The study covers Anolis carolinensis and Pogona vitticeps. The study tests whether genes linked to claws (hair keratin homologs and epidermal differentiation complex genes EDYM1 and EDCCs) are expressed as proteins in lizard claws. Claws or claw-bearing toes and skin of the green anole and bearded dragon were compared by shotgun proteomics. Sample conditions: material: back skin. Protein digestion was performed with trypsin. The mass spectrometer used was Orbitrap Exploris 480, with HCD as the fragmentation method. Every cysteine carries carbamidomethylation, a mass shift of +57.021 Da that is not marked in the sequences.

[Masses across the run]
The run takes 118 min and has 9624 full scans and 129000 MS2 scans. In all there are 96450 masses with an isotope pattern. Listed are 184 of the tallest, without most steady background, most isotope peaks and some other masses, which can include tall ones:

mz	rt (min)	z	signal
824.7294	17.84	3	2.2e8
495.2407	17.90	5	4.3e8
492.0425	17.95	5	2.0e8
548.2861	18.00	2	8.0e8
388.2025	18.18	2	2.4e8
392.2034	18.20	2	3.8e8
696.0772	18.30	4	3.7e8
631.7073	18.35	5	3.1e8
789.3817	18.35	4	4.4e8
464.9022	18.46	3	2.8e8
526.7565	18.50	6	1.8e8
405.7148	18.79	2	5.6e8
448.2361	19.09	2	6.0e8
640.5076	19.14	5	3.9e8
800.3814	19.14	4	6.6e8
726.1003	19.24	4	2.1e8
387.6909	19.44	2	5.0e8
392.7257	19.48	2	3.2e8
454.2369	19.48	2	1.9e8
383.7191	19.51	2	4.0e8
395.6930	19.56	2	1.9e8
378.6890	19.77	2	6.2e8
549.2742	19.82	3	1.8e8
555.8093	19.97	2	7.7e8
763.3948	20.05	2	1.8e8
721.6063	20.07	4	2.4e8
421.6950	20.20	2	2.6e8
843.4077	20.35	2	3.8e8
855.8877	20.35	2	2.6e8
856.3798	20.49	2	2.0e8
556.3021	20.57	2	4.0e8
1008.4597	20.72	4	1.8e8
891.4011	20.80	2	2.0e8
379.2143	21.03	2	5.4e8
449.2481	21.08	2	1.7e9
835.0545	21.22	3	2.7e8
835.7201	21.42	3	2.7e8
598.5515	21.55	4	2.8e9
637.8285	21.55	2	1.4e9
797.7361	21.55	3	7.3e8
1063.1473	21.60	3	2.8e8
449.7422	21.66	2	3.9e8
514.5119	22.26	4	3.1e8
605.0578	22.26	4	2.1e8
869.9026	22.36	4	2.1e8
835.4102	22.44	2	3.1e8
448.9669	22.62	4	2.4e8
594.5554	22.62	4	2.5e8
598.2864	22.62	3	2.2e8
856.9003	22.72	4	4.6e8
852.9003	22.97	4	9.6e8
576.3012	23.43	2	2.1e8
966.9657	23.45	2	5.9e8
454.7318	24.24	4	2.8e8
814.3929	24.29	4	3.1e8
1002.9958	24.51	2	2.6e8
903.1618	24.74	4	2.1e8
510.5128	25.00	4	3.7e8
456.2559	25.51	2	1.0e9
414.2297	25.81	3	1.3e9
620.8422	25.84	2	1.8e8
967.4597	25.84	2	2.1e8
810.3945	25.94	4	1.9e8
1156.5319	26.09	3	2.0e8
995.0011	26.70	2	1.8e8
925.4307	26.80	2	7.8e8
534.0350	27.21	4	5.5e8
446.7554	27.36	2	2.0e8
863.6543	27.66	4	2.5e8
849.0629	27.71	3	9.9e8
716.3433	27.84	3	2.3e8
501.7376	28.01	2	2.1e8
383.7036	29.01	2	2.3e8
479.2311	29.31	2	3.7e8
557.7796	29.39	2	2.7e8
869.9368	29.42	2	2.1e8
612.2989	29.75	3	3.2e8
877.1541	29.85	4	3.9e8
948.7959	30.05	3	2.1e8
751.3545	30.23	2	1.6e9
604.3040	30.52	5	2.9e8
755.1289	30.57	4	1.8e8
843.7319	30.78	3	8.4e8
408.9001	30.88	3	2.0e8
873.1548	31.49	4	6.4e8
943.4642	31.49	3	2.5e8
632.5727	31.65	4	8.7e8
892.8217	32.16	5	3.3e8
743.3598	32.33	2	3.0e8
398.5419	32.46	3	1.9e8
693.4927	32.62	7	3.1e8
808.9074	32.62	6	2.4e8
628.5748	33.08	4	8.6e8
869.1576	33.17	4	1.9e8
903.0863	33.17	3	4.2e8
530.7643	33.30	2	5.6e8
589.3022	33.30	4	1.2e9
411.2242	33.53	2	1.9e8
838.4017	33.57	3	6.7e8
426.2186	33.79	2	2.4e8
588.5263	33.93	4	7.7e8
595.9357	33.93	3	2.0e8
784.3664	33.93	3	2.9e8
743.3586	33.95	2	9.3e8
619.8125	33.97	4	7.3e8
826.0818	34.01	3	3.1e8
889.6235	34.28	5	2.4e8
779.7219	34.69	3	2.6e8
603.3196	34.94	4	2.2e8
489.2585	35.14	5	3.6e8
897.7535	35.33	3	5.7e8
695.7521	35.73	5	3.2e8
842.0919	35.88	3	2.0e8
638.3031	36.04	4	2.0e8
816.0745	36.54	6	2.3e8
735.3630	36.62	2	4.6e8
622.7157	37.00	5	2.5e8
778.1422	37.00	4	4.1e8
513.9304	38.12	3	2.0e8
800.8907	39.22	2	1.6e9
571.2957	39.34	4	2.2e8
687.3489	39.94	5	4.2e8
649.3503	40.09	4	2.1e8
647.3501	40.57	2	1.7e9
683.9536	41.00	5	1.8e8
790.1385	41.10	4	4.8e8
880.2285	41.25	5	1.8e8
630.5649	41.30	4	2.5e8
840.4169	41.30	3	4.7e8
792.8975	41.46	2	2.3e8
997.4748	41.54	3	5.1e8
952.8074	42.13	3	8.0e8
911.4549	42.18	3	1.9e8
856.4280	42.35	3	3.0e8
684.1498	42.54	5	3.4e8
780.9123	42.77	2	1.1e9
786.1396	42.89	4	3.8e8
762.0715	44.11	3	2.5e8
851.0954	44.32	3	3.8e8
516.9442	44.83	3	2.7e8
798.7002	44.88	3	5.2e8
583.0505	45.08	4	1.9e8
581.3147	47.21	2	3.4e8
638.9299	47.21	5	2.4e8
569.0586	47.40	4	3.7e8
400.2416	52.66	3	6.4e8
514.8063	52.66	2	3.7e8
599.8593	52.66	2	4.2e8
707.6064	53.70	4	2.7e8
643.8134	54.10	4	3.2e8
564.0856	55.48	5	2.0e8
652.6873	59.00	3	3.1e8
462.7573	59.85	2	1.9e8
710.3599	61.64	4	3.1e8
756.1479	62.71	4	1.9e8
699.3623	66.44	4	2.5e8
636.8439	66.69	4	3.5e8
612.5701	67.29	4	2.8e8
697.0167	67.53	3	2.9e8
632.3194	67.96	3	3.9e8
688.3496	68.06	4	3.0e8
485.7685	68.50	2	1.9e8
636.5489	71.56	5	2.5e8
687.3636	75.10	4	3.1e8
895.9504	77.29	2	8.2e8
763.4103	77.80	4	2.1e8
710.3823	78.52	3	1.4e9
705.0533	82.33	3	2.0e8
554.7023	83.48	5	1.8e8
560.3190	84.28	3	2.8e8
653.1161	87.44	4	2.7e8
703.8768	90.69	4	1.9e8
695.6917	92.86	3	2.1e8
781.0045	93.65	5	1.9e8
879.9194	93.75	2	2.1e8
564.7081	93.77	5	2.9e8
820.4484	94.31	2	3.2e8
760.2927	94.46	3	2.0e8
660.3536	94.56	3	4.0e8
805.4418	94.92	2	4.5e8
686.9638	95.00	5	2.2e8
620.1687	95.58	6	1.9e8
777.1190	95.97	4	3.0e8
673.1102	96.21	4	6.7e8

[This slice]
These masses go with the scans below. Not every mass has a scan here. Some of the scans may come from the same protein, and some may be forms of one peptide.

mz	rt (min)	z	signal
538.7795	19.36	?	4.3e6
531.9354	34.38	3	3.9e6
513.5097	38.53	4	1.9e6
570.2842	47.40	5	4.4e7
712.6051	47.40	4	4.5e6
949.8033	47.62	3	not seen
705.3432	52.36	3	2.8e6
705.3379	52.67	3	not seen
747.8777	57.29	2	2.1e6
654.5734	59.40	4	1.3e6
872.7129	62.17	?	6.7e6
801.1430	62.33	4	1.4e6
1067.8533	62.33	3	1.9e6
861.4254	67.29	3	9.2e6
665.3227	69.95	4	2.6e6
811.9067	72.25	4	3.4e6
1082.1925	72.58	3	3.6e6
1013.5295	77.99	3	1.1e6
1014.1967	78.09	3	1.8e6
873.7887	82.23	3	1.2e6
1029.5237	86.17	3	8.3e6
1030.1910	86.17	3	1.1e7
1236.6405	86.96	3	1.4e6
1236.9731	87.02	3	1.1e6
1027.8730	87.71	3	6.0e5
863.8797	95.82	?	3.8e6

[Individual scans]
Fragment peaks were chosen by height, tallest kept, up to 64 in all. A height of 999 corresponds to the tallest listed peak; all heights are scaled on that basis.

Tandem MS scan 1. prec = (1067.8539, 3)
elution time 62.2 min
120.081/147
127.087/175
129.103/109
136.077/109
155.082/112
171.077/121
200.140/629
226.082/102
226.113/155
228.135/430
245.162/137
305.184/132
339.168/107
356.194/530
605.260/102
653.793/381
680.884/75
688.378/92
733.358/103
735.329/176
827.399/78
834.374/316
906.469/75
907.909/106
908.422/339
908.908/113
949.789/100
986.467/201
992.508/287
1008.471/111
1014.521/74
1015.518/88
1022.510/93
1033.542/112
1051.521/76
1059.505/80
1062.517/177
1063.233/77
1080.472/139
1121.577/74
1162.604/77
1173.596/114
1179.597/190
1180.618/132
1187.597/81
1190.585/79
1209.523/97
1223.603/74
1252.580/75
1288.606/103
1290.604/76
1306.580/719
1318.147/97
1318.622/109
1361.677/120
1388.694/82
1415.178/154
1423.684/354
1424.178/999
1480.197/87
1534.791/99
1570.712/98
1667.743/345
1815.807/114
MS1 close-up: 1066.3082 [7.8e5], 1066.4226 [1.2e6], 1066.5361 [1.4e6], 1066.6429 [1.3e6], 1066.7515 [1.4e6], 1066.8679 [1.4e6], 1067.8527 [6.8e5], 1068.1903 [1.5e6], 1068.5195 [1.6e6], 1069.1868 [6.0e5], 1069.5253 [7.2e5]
Leading candidate: NLQPDTQYKVTVFPTYPEGDGGRMSDTGK
Assignment confidence: 90%
Protein: Collagen alpha-1(XII) chain isoform X1 (COL12A1, A0ABM5GDJ7)
Annotation: 120.081: imm F, 129.103: y1-H2O, 136.077: imm Y, 200.140: a2, 228.135: b2, 305.184: y3, 339.168: b3-NH3, 356.194: b3, 605.260: y12^2, 653.793: y13^2, 733.358: int(PDTQYK), 735.329: y14^2, 834.374: y16^2, 907.909: y17^2, 908.422: y9, 1080.472: y11, 1187.597: b10, 1209.523: y12, 1306.580: y13, 1415.178: y26-NH3^2, 1423.684: y26^2, 1424.178: y26^2 M+1, 1534.791: b13, 1667.743: y16

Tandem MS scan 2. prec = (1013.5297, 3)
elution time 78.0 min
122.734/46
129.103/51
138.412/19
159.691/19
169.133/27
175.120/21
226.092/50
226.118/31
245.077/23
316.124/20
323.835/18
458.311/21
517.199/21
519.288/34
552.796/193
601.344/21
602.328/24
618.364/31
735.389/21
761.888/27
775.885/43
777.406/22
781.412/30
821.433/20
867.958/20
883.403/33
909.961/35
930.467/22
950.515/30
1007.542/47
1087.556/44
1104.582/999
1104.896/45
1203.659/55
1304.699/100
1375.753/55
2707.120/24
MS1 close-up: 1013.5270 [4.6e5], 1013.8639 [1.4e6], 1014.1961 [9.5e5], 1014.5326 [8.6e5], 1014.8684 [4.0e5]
Leading candidate: QYKVVYGPVSGGADELATVPGNTNYAVLR
Assignment confidence: 90%
Protein: Collagen alpha-1(XII) chain isoform X1 (COL12A1, A0ABM5GDJ7)
Annotation: 175.120: y1, 245.077: int(DE), 458.311: y4, 519.288: b4, 552.796: y10^2, 601.344: b5-NH3, 602.328: y11^2, 618.364: b5, 775.885: b15^2, 781.412: b6, 821.433: b7-NH3, 867.958: b17^2, 909.961: b18-NH3^2, 950.515: y8, 1007.542: y9, 1087.556: y10-NH3, 1104.582: y10, 1203.659: y11, 1304.699: y12, 1375.753: y13

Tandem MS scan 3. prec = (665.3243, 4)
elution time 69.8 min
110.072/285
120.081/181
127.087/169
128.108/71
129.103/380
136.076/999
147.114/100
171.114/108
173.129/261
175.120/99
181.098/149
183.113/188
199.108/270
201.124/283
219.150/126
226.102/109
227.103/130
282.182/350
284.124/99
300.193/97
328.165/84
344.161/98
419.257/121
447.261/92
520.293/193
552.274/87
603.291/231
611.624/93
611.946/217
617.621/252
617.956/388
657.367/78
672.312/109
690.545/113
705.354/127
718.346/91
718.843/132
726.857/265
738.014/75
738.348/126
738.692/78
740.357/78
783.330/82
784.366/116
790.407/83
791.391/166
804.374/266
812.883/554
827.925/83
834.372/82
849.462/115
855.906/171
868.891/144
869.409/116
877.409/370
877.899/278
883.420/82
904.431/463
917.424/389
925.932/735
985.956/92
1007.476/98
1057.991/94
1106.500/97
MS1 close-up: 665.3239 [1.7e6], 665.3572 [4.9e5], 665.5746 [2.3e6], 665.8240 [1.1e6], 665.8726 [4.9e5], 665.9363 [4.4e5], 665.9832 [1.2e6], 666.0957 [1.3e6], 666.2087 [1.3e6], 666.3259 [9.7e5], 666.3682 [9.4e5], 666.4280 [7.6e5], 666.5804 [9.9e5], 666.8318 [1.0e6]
Leading candidate: VTVFPTYPEGDGGRMSDTGK[Carbamyl]TLMR
Assignment confidence: 85%
Alternative assignments: anything else (confidence 15%)
Protein: Collagen alpha-1(XII) chain isoform X1 (COL12A1, A0ABM5GDJ7)
Annotation: 120.081: imm F, 136.076: imm Y, 171.114: int(PT-CO), 173.129: a2, 175.120: y1, 181.098: int(PT-H2O), 183.113: b2-H2O, 199.108: int(PT), 201.124: b2, 227.103: int(PE), 282.182: b3-H2O, 284.124: int(PEG), 300.193: b3, 447.261: b4, 520.293: y4, 617.621: y17^3, 617.956: y17^3 M+1, 718.346: y13-NH3^2, 718.843: y13-NH3^2 M+1, 726.857: y13^2, 738.014: y20^3, 738.348: y20^3 M+1, 784.366: y14^2, 790.407: b7-H2O, 804.374: b15^2, 812.883: y15^2, 849.462: y7, 868.891: y16-NH3^2, 877.409: y16^2, 917.424: y17-NH3^2, 925.932: y17^2, 1057.991: y19^2

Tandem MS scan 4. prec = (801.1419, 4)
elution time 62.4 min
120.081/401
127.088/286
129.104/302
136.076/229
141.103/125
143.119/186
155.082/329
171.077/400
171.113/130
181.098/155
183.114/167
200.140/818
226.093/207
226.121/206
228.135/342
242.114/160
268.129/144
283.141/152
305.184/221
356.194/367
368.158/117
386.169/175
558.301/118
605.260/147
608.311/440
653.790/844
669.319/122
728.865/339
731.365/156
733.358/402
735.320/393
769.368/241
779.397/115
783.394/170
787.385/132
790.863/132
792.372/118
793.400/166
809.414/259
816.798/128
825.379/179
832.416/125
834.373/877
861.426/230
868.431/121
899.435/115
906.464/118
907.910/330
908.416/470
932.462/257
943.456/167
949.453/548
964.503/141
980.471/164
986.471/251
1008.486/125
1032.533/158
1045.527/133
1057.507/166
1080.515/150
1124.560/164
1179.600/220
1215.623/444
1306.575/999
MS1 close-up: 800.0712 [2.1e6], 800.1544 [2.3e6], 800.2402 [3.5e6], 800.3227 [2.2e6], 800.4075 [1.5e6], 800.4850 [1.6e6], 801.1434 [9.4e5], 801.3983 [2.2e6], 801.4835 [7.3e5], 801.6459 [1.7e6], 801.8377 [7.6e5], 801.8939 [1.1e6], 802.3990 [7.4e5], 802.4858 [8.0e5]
The same neutral mass as scan 1, at another charge and at about the same time. Shared peaks include scan 1's y3, y9, y12^2, y13, y13^2, y14^2, y16^2 and y17^2.
Leading candidate: NLQPDTQYKVTVFPTYPEGDGGRMSDTGK
Assignment confidence: 90%
Protein: Collagen alpha-1(XII) chain isoform X1 (COL12A1, A0ABM5GDJ7)
Annotation: 120.081: imm F, 129.104: y1-H2O, 136.076: imm Y, 200.140: a2, 226.121: int(QP), 228.135: b2, 305.184: y3, 356.194: b3, 605.260: y12^2, 653.790: y13^2, 669.319: b6, 733.358: int(PDTQYK), 735.320: y14^2, 825.379: y16-H2O^2, 834.373: y16^2, 907.910: y17^2, 908.416: y9, 949.453: y26^3, 1057.507: y20^2, 1306.575: y13

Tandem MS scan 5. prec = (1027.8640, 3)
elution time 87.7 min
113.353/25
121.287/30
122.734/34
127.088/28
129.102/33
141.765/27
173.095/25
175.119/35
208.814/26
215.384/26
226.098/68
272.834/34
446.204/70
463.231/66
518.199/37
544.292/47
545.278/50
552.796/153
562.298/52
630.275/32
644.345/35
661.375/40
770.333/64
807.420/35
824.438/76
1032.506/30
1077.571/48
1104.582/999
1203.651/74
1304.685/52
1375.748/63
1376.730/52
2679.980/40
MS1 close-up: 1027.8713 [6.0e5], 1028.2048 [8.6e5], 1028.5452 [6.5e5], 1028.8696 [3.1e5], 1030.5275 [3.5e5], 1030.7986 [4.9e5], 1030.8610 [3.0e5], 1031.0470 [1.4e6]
Leading candidate: QYK[Carbamyl]VVYGPVSGGADELATVPGNTNYAVLR
Assignment confidence: 35%
Alternative assignments: anything else (confidence 65%)
Protein: Collagen alpha-1(XII) chain isoform X1 (COL12A1, A0ABM5GDJ7), if the peptide is right
Annotation: 175.119: y1, 446.204: b3-NH3, 463.231: b3, 544.292: b4-H2O, 545.278: b4-NH3, 552.796: y10^2, 562.298: b4, 644.345: b5-NH3, 661.375: b5, 824.438: b6, 1077.571: b9, 1104.582: y10, 1203.651: y11, 1304.685: y12, 1375.748: y13

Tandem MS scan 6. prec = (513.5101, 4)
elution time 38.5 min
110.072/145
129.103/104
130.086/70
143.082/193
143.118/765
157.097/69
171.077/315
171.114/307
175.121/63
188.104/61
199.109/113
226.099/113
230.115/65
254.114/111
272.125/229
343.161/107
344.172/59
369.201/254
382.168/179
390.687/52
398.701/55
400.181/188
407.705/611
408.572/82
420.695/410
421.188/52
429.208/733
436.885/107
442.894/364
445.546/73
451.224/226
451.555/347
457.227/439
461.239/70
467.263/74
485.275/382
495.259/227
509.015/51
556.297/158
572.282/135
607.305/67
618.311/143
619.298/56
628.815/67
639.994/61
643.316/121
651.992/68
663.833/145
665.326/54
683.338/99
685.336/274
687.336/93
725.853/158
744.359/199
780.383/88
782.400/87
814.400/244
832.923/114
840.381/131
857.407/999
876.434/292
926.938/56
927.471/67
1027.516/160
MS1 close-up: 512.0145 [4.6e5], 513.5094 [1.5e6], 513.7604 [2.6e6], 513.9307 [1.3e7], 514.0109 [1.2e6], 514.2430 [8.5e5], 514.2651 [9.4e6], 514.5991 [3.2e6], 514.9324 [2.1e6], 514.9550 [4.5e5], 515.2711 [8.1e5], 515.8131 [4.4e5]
Leading candidate: PTTSTLNVRWDHAEGNPR
Assignment confidence: 99%
Protein: Collagen alpha-1(XII) chain isoform X1 (COL12A1, A0ABM5GDJ7)
Annotation: 110.072: imm H, 171.114: a2, 175.121: y1, 199.109: b2, 390.687: y7^2, 572.282: y5, 618.311: y16^3, 619.298: y10^2, 643.316: y6, 651.992: y17^3, 725.853: y12^2, 780.383: y7, 782.400: y13^2, 832.923: y14^2, 876.434: y15^2

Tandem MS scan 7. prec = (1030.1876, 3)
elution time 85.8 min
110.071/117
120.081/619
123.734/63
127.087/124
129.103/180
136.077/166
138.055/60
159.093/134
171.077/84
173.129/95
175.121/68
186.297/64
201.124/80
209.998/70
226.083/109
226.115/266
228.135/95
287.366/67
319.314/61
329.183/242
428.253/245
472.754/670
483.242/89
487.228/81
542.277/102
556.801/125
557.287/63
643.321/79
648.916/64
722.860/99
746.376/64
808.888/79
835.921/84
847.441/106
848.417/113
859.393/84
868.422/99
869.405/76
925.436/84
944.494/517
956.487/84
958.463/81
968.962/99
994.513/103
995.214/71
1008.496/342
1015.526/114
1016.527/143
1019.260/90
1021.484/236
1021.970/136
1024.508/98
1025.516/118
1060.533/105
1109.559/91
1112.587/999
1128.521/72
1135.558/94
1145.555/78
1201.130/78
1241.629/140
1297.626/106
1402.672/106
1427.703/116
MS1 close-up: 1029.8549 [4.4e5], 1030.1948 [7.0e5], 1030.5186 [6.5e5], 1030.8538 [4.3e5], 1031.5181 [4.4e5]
Leading candidate: SIQVYNPTTNSLNVQWEPAPGPVQQYR with an M+2 precursor
Assignment confidence: 55%
Alternative assignments: SIQVYNPTTNSLN[Deamidated]VQWEPAPGPVQQYR with an M+1 precursor (confidence 10%); SIQVYNPTTN[Deamidated]SLNVQWEPAPGPVQQYR with an M+1 precursor (confidence 10%); SIQVYN[Deamidated]PTTNSLNVQWEPAPGPVQQYR with an M+1 precursor (confidence 10%); anything else (confidence 15%)
Deamidation and a 13C precursor both add about 1 Da.
Protein: Collagen alpha-1(XII) chain isoform X1 (COL12A1, A0ABM5GDJ7)
Annotation, taking the likeliest candidate: 136.077: imm Y, 159.093: imm W, 173.129: a2, 175.121: y1, 201.124: b2, 228.135: int(QV), 329.183: b3, 428.253: b4, 472.754: y8^2, 556.801: y10^2, 847.441: y7, 944.494: y8, 1015.526: y9, 1016.527: y9 M+1, 1112.587: y10, 1241.629: y11, 1427.703: y12

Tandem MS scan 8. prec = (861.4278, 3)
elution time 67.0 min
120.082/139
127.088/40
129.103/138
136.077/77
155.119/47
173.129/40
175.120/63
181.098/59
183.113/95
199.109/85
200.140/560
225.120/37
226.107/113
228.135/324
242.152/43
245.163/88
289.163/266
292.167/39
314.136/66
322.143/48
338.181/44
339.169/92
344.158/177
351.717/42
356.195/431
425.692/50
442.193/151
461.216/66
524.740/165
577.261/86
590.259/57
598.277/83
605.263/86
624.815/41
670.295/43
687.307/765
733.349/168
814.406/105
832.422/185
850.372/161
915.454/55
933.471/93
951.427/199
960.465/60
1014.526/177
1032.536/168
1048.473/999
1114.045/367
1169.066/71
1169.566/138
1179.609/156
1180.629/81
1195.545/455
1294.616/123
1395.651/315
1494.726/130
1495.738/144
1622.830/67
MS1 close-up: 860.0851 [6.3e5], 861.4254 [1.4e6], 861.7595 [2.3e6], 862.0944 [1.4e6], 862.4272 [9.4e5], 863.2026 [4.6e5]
Compared with scan 4, this peptide measures about 619.28 Da lighter. The peaks in common include scan 4's b2 and b3. Shifted by that mass, divided by the ion's charge: scan 4's y13 to 687.307 (y7 here), y13^2 to 344.158 (y7^2 here), y14^2 to 425.692 (y8^2 here), y16^2 to 524.740 (y10^2 here), y17^2 to 598.277 (y11^2 here).
Leading candidate: NLQPDTQYKVTVFPTYPEGDGGR
Assignment confidence: 99%
Protein: Collagen alpha-1(XII) chain isoform X1 (COL12A1, A0ABM5GDJ7)
Annotation: 120.082: imm F, 136.077: imm Y, 175.120: y1, 181.098: int(PT-H2O), 199.109: int(PT), 200.140: a2, 228.135: b2, 242.152: int(LQ), 289.163: y3, 292.167: int(YK), 314.136: int(PDT), 338.181: b3-H2O, 339.169: b3-NH3, 344.158: y7^2, 356.195: b3, 425.692: y8^2, 442.193: int(QPDT), 461.216: y5, 524.740: y10^2, 590.259: y6, 598.277: y11^2, 605.263: int(PDTQY), 687.307: y7, 850.372: y8, 951.427: y9, 1048.473: y10, 1114.045: y20^2, 1169.066: y21-H2O^2, 1169.566: y21-NH3^2, 1195.545: y11, 1294.616: y12, 1395.651: y13, 1494.726: y14, 1495.738: y14 M+1, 1622.830: y15

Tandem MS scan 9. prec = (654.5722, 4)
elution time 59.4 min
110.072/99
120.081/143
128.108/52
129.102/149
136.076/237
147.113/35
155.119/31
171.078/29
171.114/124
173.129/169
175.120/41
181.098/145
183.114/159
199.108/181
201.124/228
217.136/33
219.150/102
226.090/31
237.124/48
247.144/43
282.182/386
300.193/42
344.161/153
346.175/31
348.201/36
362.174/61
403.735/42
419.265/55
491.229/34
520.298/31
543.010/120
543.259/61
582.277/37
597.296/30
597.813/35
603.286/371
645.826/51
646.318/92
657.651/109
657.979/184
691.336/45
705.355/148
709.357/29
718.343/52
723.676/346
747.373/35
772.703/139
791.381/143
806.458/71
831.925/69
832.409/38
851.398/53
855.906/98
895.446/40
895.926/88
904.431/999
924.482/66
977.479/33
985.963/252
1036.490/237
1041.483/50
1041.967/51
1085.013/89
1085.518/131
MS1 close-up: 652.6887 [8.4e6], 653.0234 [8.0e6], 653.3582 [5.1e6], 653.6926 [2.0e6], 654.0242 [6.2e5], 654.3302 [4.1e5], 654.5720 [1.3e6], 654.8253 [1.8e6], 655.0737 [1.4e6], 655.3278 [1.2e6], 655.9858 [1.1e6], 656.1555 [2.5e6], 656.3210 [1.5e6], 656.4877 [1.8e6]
Relative to scan 3, this peptide measures about 43.01 Da lighter. Shared peaks include scan 3's b2, b3, y1 and y4. Moved by the same mass, divided by the ion's charge: scan 3's y7 to 806.458, y13^2 to 705.355, y15^2 to 791.381, y16^2 to 855.906, y17^2 to 904.431.
Leading candidate: VTVFPTYPEGDGGRMSDTGKTLMR
Assignment confidence: 99%
Protein: Collagen alpha-1(XII) chain isoform X1 (COL12A1, A0ABM5GDJ7)
Annotation: 120.081: imm F, 136.076: imm Y, 171.114: int(PT-CO), 173.129: a2, 175.120: y1, 181.098: int(PT-H2O), 183.114: b2-H2O, 199.108: int(PT), 201.124: b2, 219.150: int(VF-CO), 247.144: int(VF), 282.182: b3-H2O, 300.193: b3, 344.161: int(PTY-H2O), 362.174: int(PTY), 403.735: y7^2, 520.298: y4, 603.286: y17^3, 657.651: y18^3, 691.336: y19^3, 705.355: y13^2, 723.676: y20^3, 772.703: y21^3, 791.381: y15^2, 806.458: y7, 855.906: y16^2, 895.926: y17-NH3^2, 904.431: y17^2, 985.963: y18^2, 1036.490: y19^2, 1085.013: y20^2, 1085.518: y20^2 M+1

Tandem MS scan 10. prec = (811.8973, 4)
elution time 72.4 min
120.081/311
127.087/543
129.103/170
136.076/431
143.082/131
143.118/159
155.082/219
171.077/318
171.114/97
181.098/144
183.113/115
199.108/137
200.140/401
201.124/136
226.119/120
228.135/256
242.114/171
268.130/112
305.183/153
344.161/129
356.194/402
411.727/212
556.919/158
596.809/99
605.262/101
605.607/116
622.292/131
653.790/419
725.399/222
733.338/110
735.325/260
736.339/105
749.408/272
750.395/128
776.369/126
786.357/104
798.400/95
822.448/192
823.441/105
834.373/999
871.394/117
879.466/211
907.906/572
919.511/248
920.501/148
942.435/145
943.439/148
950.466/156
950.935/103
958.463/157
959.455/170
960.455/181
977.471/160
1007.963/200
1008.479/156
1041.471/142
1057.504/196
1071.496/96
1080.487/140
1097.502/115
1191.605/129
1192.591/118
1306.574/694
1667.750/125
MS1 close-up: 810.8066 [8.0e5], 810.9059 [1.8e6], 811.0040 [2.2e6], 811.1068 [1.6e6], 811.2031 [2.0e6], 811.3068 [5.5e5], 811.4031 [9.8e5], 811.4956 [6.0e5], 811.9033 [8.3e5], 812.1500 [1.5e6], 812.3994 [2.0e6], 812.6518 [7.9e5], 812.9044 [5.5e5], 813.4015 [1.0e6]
Leading candidate: NLQPDTQYK[Carbamyl]VTVFPTYPEGDGGRMSDTGK
Assignment confidence: 35%
Alternative assignments: anything else (confidence 65%)
Protein: Collagen alpha-1(XII) chain isoform X1 (COL12A1, A0ABM5GDJ7), if the peptide is right
Annotation: 120.081: imm F, 129.103: y1-H2O, 136.076: imm Y, 171.114: int(PT-CO), 181.098: int(PT-H2O), 183.113: int(VT-H2O), 199.108: int(PT), 200.140: a2, 201.124: int(VT), 226.119: int(QP), 228.135: b2, 305.183: y3, 356.194: b3, 605.262: y12^2, 605.607: y17^3, 653.790: y13^2, 735.325: y14^2, 776.369: y7-H2O, 834.373: y16^2, 907.906: y17^2, 960.455: b8, 1007.963: y19^2, 1057.504: y20^2, 1080.487: y11, 1306.574: y13, 1667.750: y16

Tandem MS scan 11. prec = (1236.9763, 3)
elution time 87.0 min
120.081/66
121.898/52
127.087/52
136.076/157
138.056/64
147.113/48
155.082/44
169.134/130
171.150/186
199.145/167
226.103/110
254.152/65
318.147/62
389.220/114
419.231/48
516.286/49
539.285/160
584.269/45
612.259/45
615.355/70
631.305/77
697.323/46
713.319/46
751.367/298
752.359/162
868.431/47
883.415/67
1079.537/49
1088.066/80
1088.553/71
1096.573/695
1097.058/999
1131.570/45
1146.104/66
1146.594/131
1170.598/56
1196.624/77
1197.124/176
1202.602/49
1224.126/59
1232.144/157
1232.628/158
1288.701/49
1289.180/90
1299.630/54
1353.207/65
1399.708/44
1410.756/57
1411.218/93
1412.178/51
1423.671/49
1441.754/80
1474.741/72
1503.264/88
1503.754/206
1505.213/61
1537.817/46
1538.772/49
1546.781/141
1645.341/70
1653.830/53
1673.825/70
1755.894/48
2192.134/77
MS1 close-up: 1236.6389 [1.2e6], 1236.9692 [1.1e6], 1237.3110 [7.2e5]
Leading candidate: VVYGPVSGGADELATVPGNTNYAVLRNLQPDTQYK with an M+2 precursor
Assignment confidence: 90%
Protein: Collagen alpha-1(XII) chain isoform X1 (COL12A1, A0ABM5GDJ7)
Annotation: 127.087: int(GP-CO), 136.076: imm Y, 147.113: y1, 155.082: int(GP), 171.150: a2, 199.145: b2, 254.152: int(GPV), 318.147: int(YGP), 419.231: b4, 516.286: b5, 539.285: y4, 615.355: b6, 751.367: y6, 1088.553: y9-H2O, 1096.573: y19^2, 1146.104: y20^2, 1196.624: y21^2, 1197.124: y21^2 M+1, 1232.144: y22^2, 1353.207: y24^2, 1474.741: y27^2, 1503.264: y28^2, 1503.754: y28^2 M+1, 1546.781: y29^2, 2192.134: y19

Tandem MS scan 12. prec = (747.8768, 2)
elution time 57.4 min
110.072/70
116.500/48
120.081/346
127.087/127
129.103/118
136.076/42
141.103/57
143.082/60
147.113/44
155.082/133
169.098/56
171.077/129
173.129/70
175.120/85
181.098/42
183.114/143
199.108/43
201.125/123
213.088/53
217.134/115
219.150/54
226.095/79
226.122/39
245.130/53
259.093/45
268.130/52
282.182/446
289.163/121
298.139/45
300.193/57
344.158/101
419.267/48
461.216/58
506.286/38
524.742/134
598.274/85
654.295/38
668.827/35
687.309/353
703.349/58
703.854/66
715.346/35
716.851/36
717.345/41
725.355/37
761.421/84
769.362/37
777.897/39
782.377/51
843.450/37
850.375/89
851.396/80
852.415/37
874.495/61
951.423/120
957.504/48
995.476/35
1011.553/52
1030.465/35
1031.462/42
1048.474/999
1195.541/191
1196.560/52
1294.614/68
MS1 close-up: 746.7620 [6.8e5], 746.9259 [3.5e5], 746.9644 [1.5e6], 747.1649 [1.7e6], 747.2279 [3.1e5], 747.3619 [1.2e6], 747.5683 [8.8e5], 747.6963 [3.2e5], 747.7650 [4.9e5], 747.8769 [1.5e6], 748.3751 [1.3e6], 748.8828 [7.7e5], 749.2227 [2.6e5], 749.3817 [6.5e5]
Relative to scan 8, this peptide measures about 1087.52 Da lighter. The peaks in common include that scan's y7^2, y8, y9, y10, y10^2, y11, y11^2 and y12.
Leading candidate: VTVFPTYPEGDGGR
Assignment confidence: 90%
Protein: Collagen alpha-1(XII) chain isoform X1 (COL12A1, A0ABM5GDJ7)
Annotation: 120.081: imm F, 136.076: imm Y, 173.129: a2, 175.120: y1, 181.098: int(PT-H2O), 183.114: b2-H2O, 199.108: int(PT), 201.125: b2, 217.134: int(FP-CO), 245.130: int(FP), 282.182: b3-H2O, 289.163: y3, 300.193: b3, 344.158: y7^2, 461.216: y5, 524.742: y10^2, 598.274: y11^2, 687.309: y7, 850.375: y8, 951.423: y9, 1030.465: y10-H2O, 1031.462: y10-H2O M+1, 1048.474: y10, 1195.541: y11, 1294.614: y12

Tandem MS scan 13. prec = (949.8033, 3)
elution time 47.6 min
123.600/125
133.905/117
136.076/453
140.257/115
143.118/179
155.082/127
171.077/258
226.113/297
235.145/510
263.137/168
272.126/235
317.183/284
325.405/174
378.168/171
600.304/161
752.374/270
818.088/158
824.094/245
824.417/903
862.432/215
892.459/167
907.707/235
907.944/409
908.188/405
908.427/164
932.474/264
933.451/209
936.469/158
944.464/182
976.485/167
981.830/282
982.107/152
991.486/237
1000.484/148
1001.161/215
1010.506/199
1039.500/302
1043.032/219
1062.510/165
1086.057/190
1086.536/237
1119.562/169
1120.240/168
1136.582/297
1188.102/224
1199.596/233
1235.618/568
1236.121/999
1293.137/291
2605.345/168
Leading candidate: VYDPTTSTLNVRWDHAEGNPRQYK
Assignment confidence: 90%
Protein: Collagen alpha-1(XII) chain isoform X1 (COL12A1, A0ABM5GDJ7)
Annotation: 136.076: imm Y, 235.145: a2, 263.137: b2, 378.168: b3, 600.304: y10^2, 862.432: y22^3, 991.486: y8, 1086.057: y18^2, 1136.582: y19^2, 1199.596: y10, 1235.618: y21^2, 1236.121: y21^2 M+1, 1293.137: y22^2

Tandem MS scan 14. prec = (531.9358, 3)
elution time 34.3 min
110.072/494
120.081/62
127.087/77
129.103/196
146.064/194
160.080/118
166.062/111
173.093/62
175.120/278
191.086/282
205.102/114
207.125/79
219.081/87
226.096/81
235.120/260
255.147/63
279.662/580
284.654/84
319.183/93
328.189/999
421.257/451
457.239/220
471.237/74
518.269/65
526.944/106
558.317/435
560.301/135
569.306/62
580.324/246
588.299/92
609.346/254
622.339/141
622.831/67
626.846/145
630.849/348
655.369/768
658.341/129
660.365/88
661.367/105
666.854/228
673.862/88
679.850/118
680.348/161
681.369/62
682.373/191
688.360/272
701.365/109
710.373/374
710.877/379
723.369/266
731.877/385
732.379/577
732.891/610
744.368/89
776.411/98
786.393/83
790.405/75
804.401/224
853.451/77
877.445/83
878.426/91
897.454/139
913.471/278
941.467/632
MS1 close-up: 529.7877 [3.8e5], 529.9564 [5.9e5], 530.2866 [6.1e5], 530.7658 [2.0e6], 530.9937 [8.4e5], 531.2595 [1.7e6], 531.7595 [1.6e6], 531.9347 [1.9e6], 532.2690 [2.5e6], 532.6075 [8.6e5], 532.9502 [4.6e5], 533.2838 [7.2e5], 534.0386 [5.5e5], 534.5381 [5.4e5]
Leading candidate: MSDTGK[Carbamyl]TLMRGTPR
Assignment confidence: 35%
Alternative assignments: anything else (confidence 65%)
Protein: Collagen alpha-1(XII) chain isoform X1 (COL12A1, A0ABM5GDJ7), if the peptide is right
Annotation: 175.120: y1, 191.086: a2, 219.081: b2, 255.147: y2-NH3, 580.324: y10^2, 622.339: y11-NH3^2, 630.849: y11^2, 679.850: y12-NH3^2, 680.348: y12-NH3^2 M+1, 688.360: y12^2, 723.369: y13-NH3^2, 731.877: y13^2, 732.379: y13^2 M+1

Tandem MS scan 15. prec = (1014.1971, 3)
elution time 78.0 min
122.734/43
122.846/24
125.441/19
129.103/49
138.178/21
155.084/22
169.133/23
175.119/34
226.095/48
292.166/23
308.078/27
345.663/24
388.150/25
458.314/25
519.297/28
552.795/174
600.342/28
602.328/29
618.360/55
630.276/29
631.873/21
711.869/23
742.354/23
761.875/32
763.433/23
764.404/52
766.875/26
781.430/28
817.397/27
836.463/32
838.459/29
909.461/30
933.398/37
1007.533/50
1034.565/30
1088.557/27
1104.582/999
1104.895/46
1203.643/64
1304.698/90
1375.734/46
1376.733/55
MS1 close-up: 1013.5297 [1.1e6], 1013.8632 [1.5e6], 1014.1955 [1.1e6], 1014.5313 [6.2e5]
Leading candidate: QYKVVYGPVSGGADELATVPGNTNYAVLR with an M+2 precursor
Assignment confidence: 90%
Protein: Collagen alpha-1(XII) chain isoform X1 (COL12A1, A0ABM5GDJ7)
Annotation: 155.084: int(GP), 175.119: y1, 292.166: int(YK), 458.314: y4, 519.297: b4, 552.795: y10^2, 600.342: b5-H2O, 602.328: y11^2, 618.360: b5, 764.404: b6-NH3, 766.875: b15-H2O^2, 781.430: b6, 836.463: y7, 838.459: b7, 909.461: b18-H2O^2, 1007.533: y9, 1034.565: b9, 1104.582: y10, 1203.643: y11, 1304.698: y12, 1375.734: y13, 1376.733: y13 M+1

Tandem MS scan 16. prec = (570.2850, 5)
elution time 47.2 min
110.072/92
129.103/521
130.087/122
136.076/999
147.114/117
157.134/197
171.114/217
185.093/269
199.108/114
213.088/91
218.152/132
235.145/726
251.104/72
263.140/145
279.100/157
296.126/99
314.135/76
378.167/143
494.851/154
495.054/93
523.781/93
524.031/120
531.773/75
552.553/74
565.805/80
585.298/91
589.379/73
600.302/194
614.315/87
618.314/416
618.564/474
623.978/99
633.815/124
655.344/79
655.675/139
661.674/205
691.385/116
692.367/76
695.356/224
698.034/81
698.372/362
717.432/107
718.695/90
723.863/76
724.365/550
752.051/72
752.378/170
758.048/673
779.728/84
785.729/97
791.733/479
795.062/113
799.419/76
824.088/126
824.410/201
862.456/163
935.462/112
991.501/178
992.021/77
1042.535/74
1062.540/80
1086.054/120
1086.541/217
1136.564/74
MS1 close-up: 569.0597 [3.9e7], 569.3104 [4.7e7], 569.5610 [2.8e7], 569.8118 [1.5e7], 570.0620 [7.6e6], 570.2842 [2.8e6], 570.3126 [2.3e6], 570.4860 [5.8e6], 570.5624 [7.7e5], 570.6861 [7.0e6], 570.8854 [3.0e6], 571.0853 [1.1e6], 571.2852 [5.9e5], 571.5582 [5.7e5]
Same neutral mass as scan 13, at another charge and at about the same time. Shared peaks include scan 13's b2, b3, y8, y10^2, y18^2 and y19^2.
Leading candidate: VYDPTTSTLNVRWDHAEGNPRQYK
Assignment confidence: 99%
Protein: Collagen alpha-1(XII) chain isoform X1 (COL12A1, A0ABM5GDJ7)
Annotation: 110.072: imm H, 129.103: y1-H2O, 130.087: y1-NH3, 136.076: imm Y, 147.114: y1, 171.114: int(PT-CO), 185.093: int(DP-CO), 199.108: int(PT), 213.088: int(DP), 235.145: a2, 251.104: int(YD-CO), 263.140: b2, 279.100: int(YD), 296.126: int(DPT-H2O), 314.135: int(DPT), 378.167: b3, 494.851: y21^5, 495.054: y21^5 M+1, 531.773: y9^2, 600.302: y10^2, 623.978: y15^3, 661.674: y16^3, 691.385: y5, 695.356: y17^3, 724.365: y18^3, 758.048: y19^3, 791.733: y20^3, 824.088: y21^3, 862.456: y7, 935.462: y15^2, 991.501: y8, 1042.535: y17^2, 1062.540: y9, 1086.054: y18^2, 1136.564: y19^2

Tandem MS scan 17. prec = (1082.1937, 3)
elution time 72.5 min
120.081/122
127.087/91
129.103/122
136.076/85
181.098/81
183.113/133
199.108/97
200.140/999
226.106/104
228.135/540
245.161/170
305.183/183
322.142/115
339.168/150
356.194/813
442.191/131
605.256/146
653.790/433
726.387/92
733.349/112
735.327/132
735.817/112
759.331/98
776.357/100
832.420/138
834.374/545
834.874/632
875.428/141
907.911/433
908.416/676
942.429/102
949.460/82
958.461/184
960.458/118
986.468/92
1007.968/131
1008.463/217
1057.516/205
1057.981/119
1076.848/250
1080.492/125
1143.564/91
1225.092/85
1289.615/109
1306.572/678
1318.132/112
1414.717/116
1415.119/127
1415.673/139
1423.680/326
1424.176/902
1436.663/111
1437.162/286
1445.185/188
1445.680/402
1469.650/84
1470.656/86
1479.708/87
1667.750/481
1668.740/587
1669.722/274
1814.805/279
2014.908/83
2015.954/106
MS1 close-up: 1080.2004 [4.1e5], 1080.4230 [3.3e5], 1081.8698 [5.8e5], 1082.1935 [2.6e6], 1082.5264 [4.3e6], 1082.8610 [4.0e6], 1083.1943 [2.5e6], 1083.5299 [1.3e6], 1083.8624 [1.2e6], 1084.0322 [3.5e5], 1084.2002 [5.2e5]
Leading candidate: NLQPDTQYK[Carbamyl]VTVFPTYPEGDGGRMSDTGK
Assignment confidence: 40%
Alternative assignments: anything else (confidence 60%)
Protein: Collagen alpha-1(XII) chain isoform X1 (COL12A1, A0ABM5GDJ7), if the peptide is right
Annotation: 120.081: imm F, 129.103: y1-H2O, 136.076: imm Y, 181.098: int(PT-H2O), 199.108: int(PT), 200.140: a2, 228.135: b2, 305.183: y3, 339.168: b3-NH3, 356.194: b3, 605.256: y12^2, 653.790: y13^2, 735.327: y14^2, 776.357: y7-H2O, 834.374: y16^2, 834.874: y16^2 M+1, 907.911: y17^2, 908.416: y9, 942.429: b8-H2O, 960.458: b8, 1007.968: y19^2, 1008.463: y19^2 M+1, 1057.516: y20^2, 1080.492: y11, 1306.572: y13, 1436.663: y26-NH3^2, 1437.162: y26-NH3^2 M+1, 1445.185: y26^2, 1445.680: y26^2 M+1, 1469.650: y14, 1470.656: b26^2, 1667.750: y16, 1668.740: y16 M+1, 1814.805: y17, 2014.908: y19

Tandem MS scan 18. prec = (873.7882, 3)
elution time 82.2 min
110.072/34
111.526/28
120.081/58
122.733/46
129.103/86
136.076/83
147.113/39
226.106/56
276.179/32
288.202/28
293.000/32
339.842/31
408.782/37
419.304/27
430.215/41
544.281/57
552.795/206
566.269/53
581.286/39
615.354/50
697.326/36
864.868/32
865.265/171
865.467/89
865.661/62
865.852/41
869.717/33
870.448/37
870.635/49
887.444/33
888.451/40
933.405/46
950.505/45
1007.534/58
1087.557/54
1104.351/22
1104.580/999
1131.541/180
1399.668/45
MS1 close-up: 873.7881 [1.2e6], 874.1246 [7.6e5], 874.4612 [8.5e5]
Relative to scan 2, the neutral mass is about 419.22 Da lighter. The peaks in common include that scan's y8, y9, y10 and y10^2.
Leading candidate: VVYGPVSGGADELATVPGNTNYAVLR
Assignment confidence: 60%
Alternative assignments: anything else (confidence 40%)
Protein: Collagen alpha-1(XII) chain isoform X1 (COL12A1, A0ABM5GDJ7), if the peptide is right
Annotation: 136.076: imm Y, 288.202: y2, 544.281: y10-NH3^2, 552.795: y10^2, 615.354: b6, 950.505: y8, 1007.534: y9, 1087.557: y10-NH3, 1104.580: y10, 1131.541: b12

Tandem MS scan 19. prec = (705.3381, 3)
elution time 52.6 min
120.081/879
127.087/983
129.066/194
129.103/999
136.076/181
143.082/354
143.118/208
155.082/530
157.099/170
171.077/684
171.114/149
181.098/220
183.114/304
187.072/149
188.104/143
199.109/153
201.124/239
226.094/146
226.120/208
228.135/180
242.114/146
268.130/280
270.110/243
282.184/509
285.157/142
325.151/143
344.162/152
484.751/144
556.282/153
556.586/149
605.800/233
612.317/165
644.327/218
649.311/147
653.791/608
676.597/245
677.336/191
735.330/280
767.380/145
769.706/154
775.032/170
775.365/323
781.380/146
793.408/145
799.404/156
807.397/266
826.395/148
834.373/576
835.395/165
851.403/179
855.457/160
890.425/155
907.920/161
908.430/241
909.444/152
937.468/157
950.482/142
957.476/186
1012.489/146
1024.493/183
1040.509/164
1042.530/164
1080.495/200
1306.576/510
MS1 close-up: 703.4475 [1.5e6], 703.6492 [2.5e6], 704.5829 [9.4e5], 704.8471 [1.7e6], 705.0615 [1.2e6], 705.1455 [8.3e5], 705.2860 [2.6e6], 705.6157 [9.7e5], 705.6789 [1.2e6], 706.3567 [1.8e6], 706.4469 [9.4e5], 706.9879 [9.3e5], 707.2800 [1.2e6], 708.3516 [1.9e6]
Relative to scan 9, this peptide measures about 501.27 Da lighter. Shared peaks include that scan's b2. Shifted by that mass, divided by the ion's charge: that scan's y17^2 to 653.791 (y13^2 here), y18^2 to 735.330 (y14^2 here), y20^2 to 834.373 (y16^2 here).
Leading candidate: VTVFPTYPEGDGGRMSDTGK
Assignment confidence: 90%
Protein: Collagen alpha-1(XII) chain isoform X1 (COL12A1, A0ABM5GDJ7)
Annotation: 120.081: imm F, 129.103: y1-H2O, 136.076: imm Y, 183.114: b2-H2O, 201.124: b2, 282.184: b3-H2O, 653.791: y13^2, 735.330: y14^2, 834.373: y16^2, 851.403: y8, 890.425: y9-H2O, 908.430: y9, 1306.576: y13

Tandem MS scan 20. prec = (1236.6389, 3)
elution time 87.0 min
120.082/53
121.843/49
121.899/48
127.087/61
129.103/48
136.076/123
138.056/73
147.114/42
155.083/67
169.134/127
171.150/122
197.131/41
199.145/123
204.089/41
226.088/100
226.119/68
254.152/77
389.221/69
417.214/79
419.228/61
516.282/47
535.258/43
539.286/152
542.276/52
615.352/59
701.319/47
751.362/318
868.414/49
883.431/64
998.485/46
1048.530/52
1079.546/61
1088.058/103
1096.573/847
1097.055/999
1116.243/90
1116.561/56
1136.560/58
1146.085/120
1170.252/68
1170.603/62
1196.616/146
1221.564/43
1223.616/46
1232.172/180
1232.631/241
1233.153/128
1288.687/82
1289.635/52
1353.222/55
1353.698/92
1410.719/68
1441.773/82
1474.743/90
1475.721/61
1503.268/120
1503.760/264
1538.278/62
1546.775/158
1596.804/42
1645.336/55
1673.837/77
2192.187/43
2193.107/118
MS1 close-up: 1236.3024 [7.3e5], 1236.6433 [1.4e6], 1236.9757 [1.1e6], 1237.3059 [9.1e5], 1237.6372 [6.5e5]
Leading candidate: VVYGPVSGGADELATVPGNTNYAVLRNLQPDTQYK with an M+1 precursor
Assignment confidence: 60%
Alternative assignments: VVYGPVSGGADELATVPGNTNYAVLRN[Deamidated]LQPDTQYK (confidence 10%); VVYGPVSGGADELATVPGNTN[Deamidated]YAVLRNLQPDTQYK (confidence 10%); VVYGPVSGGADELATVPGN[Deamidated]TNYAVLRNLQPDTQYK (confidence 5%); anything else (confidence 15%)
Deamidation and a 13C precursor both add about 1 Da.
Protein: Collagen alpha-1(XII) chain isoform X1 (COL12A1, A0ABM5GDJ7)
Annotation, taking the likeliest candidate: 127.087: int(GP-CO), 129.103: y1-H2O, 136.076: imm Y, 147.114: y1, 155.083: int(GP), 169.134: int(PV-CO), 171.150: a2, 197.131: int(PV), 199.145: b2, 226.119: int(QP), 254.152: int(GPV), 417.214: int(VYGP), 419.228: b4, 516.282: b5, 539.286: y4, 615.352: b6, 751.362: y6, 1088.058: y19-NH3^2, 1096.573: y19^2, 1146.085: y20^2, 1170.252: y33^3, 1196.616: y21^2, 1223.616: y22-NH3^2, 1288.687: y23^2, 1353.222: y24^2, 1410.719: y25^2, 1474.743: y27^2, 1503.268: y28^2, 1503.760: y28^2 M+1, 1538.278: y29-NH3^2, 1546.775: y29^2

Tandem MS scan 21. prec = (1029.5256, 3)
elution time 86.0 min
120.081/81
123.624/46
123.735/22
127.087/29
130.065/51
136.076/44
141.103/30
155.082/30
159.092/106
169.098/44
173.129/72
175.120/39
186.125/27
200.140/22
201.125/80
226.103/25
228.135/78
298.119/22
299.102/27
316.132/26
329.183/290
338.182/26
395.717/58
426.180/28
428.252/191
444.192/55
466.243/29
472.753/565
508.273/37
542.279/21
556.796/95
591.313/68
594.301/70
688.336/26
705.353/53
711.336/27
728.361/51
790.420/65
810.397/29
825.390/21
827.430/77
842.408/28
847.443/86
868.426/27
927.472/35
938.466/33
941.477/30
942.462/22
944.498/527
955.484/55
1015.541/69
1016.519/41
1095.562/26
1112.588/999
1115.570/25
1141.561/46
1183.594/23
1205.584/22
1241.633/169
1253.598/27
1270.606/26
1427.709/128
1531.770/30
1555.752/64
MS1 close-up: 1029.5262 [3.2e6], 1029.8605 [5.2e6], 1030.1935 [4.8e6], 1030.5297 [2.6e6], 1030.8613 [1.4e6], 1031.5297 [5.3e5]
Leading candidate: SIQVYNPTTNSLNVQWEPAPGPVQQYR
Assignment confidence: 99%
Protein: Collagen alpha-1(XII) chain isoform X1 (COL12A1, A0ABM5GDJ7)
Annotation: 127.087: int(PG-CO), 136.076: imm Y, 141.103: int(PA-CO), 155.082: int(PG), 159.092: imm W, 169.098: int(PA), 173.129: a2, 175.120: y1, 200.140: int(QV-CO), 201.125: b2, 228.135: int(QV), 298.119: int(WE-H2O), 316.132: int(WE), 329.183: b3, 338.182: y2, 395.717: y6^2, 426.180: int(QWE-H2O), 428.252: b4, 444.192: int(QWE), 466.243: y3, 472.753: y8^2, 508.273: y9^2, 556.796: y10^2, 591.313: b5, 594.301: y4, 688.336: b6-NH3, 705.353: b6, 790.420: y6, 847.443: y7, 927.472: y8-NH3, 941.477: y16^2, 944.498: y8, 1015.541: y9, 1095.562: y10-NH3, 1112.588: y10, 1205.584: b11, 1241.633: y11, 1427.709: y12, 1531.770: b14, 1555.752: y13

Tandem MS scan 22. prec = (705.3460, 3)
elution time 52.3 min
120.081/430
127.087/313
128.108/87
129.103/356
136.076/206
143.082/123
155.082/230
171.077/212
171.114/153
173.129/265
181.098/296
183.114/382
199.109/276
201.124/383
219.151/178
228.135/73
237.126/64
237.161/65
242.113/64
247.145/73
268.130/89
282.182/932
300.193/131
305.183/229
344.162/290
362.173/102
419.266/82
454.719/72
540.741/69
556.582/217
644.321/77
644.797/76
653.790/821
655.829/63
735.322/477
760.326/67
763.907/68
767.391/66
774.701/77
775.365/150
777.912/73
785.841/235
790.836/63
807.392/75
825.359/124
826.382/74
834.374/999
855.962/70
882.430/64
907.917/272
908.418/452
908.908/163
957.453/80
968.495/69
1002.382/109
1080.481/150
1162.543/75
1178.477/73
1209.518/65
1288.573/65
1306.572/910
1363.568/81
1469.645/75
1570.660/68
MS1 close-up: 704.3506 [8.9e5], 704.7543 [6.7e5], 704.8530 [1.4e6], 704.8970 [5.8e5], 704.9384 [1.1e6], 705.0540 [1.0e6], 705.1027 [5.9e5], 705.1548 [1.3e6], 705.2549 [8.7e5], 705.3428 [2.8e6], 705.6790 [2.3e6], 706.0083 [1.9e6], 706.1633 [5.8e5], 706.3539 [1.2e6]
Same precursor as scan 19 and at about the same time. Recurring here: that scan's b2, y9, y13, y13^2, y14^2 and y16^2.
Leading candidate: VTVFPTYPEGDGGRMSDTGK
Assignment confidence: 90%
Protein: Collagen alpha-1(XII) chain isoform X1 (COL12A1, A0ABM5GDJ7)
Annotation: 120.081: imm F, 129.103: y1-H2O, 136.076: imm Y, 171.114: int(PT-CO), 173.129: a2, 181.098: int(PT-H2O), 183.114: b2-H2O, 199.109: int(PT), 201.124: b2, 219.151: int(VF-CO), 247.145: int(VF), 282.182: b3-H2O, 300.193: b3, 305.183: y3, 344.162: int(PTY-H2O), 362.173: int(PTY), 454.719: y9^2, 540.741: y11^2, 653.790: y13^2, 735.322: y14^2, 785.841: y15^2, 825.359: y16-H2O^2, 834.374: y16^2, 907.917: y17^2, 908.418: y9, 957.453: y18^2, 1080.481: y11, 1209.518: y12, 1288.573: y13-H2O, 1306.572: y13, 1469.645: y14, 1570.660: y15

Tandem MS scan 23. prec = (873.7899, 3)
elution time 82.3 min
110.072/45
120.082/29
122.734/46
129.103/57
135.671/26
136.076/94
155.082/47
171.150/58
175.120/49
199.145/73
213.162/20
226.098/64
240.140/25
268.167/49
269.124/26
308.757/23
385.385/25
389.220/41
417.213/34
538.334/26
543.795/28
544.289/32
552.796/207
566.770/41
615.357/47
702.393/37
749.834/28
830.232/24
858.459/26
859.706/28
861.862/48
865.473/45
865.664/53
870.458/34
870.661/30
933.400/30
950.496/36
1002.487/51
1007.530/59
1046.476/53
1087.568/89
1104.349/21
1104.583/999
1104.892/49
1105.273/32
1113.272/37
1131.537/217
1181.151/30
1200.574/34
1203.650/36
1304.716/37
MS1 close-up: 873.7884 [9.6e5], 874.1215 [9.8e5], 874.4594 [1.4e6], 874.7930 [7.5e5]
Compared with scan 2, this peptide measures about 419.22 Da lighter. Shared peaks include scan 2's y1, y9, y10, y10^2 and y11. Moved by the same mass: scan 2's b5 to 199.145 (b2 here).
Leading candidate: VVYGPVSGGADELATVPGNTNYAVLR
Assignment confidence: 90%
Protein: Collagen alpha-1(XII) chain isoform X1 (COL12A1, A0ABM5GDJ7)
Annotation: 136.076: imm Y, 155.082: int(GP), 171.150: a2, 175.120: y1, 199.145: b2, 213.162: int(VL), 269.124: int(PGN), 417.213: int(VYGP), 543.795: y10-H2O^2, 544.289: y10-NH3^2, 552.796: y10^2, 615.357: b6, 1002.487: b11, 1007.530: y9, 1087.568: y10-NH3, 1104.583: y10, 1131.537: b12, 1203.650: y11

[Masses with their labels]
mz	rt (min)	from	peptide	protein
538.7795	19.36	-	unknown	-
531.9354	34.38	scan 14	MSDTGK[Carbamyl]TLMRGTPR (only a guess)	COL12A1, if the peptide is right
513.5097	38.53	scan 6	PTTSTLNVRWDHAEGNPR	COL12A1
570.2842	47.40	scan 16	VYDPTTSTLNVRWDHAEGNPRQYK	COL12A1
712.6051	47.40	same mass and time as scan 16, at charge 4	VYDPTTSTLNVRWDHAEGNPRQYK	COL12A1
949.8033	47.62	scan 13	VYDPTTSTLNVRWDHAEGNPRQYK	COL12A1
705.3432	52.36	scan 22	VTVFPTYPEGDGGRMSDTGK	COL12A1
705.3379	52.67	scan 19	VTVFPTYPEGDGGRMSDTGK	COL12A1
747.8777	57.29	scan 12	VTVFPTYPEGDGGR	COL12A1
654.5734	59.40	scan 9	VTVFPTYPEGDGGRMSDTGKTLMR	COL12A1
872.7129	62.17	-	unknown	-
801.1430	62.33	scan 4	NLQPDTQYKVTVFPTYPEGDGGRMSDTGK	COL12A1
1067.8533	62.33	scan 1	NLQPDTQYKVTVFPTYPEGDGGRMSDTGK	COL12A1
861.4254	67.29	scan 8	NLQPDTQYKVTVFPTYPEGDGGR	COL12A1
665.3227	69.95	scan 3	VTVFPTYPEGDGGRMSDTGK[Carbamyl]TLMR	COL12A1
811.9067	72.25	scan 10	NLQPDTQYK[Carbamyl]VTVFPTYPEGDGGRMSDTGK (only a guess)	COL12A1, if the peptide is right
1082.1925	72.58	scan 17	NLQPDTQYK[Carbamyl]VTVFPTYPEGDGGRMSDTGK (only a guess)	COL12A1, if the peptide is right
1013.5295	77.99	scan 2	QYKVVYGPVSGGADELATVPGNTNYAVLR	COL12A1
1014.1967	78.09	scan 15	QYKVVYGPVSGGADELATVPGNTNYAVLR with an M+2 precursor	COL12A1
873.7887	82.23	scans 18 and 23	VVYGPVSGGADELATVPGNTNYAVLR	COL12A1
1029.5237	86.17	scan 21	SIQVYNPTTNSLNVQWEPAPGPVQQYR	COL12A1
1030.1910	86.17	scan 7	SIQVYNPTTNSLNVQWEPAPGPVQQYR with an M+2 precursor (uncertain)	COL12A1
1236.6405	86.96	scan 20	VVYGPVSGGADELATVPGNTNYAVLRNLQPDTQYK with an M+1 precursor (uncertain)	COL12A1
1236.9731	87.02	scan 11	VVYGPVSGGADELATVPGNTNYAVLRNLQPDTQYK with an M+2 precursor	COL12A1
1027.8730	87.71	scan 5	QYK[Carbamyl]VVYGPVSGGADELATVPGNTNYAVLR (only a guess)	COL12A1, if the peptide is right
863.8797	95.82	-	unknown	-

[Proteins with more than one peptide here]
- Scans 1, 2, 3, 4, 6, 7, 8, 9, 11, 12, 13, 15, 16, 19, 20, 21, 22 and 23: 11 peptides of Collagen alpha-1(XII) chain isoform X1 (COL12A1, A0ABM5GDJ7). These scans cover residues 1856-1938 and 1943-1969 of its 3124 residues. Scans 5, 10, 14, 17 and 18 may belong here too.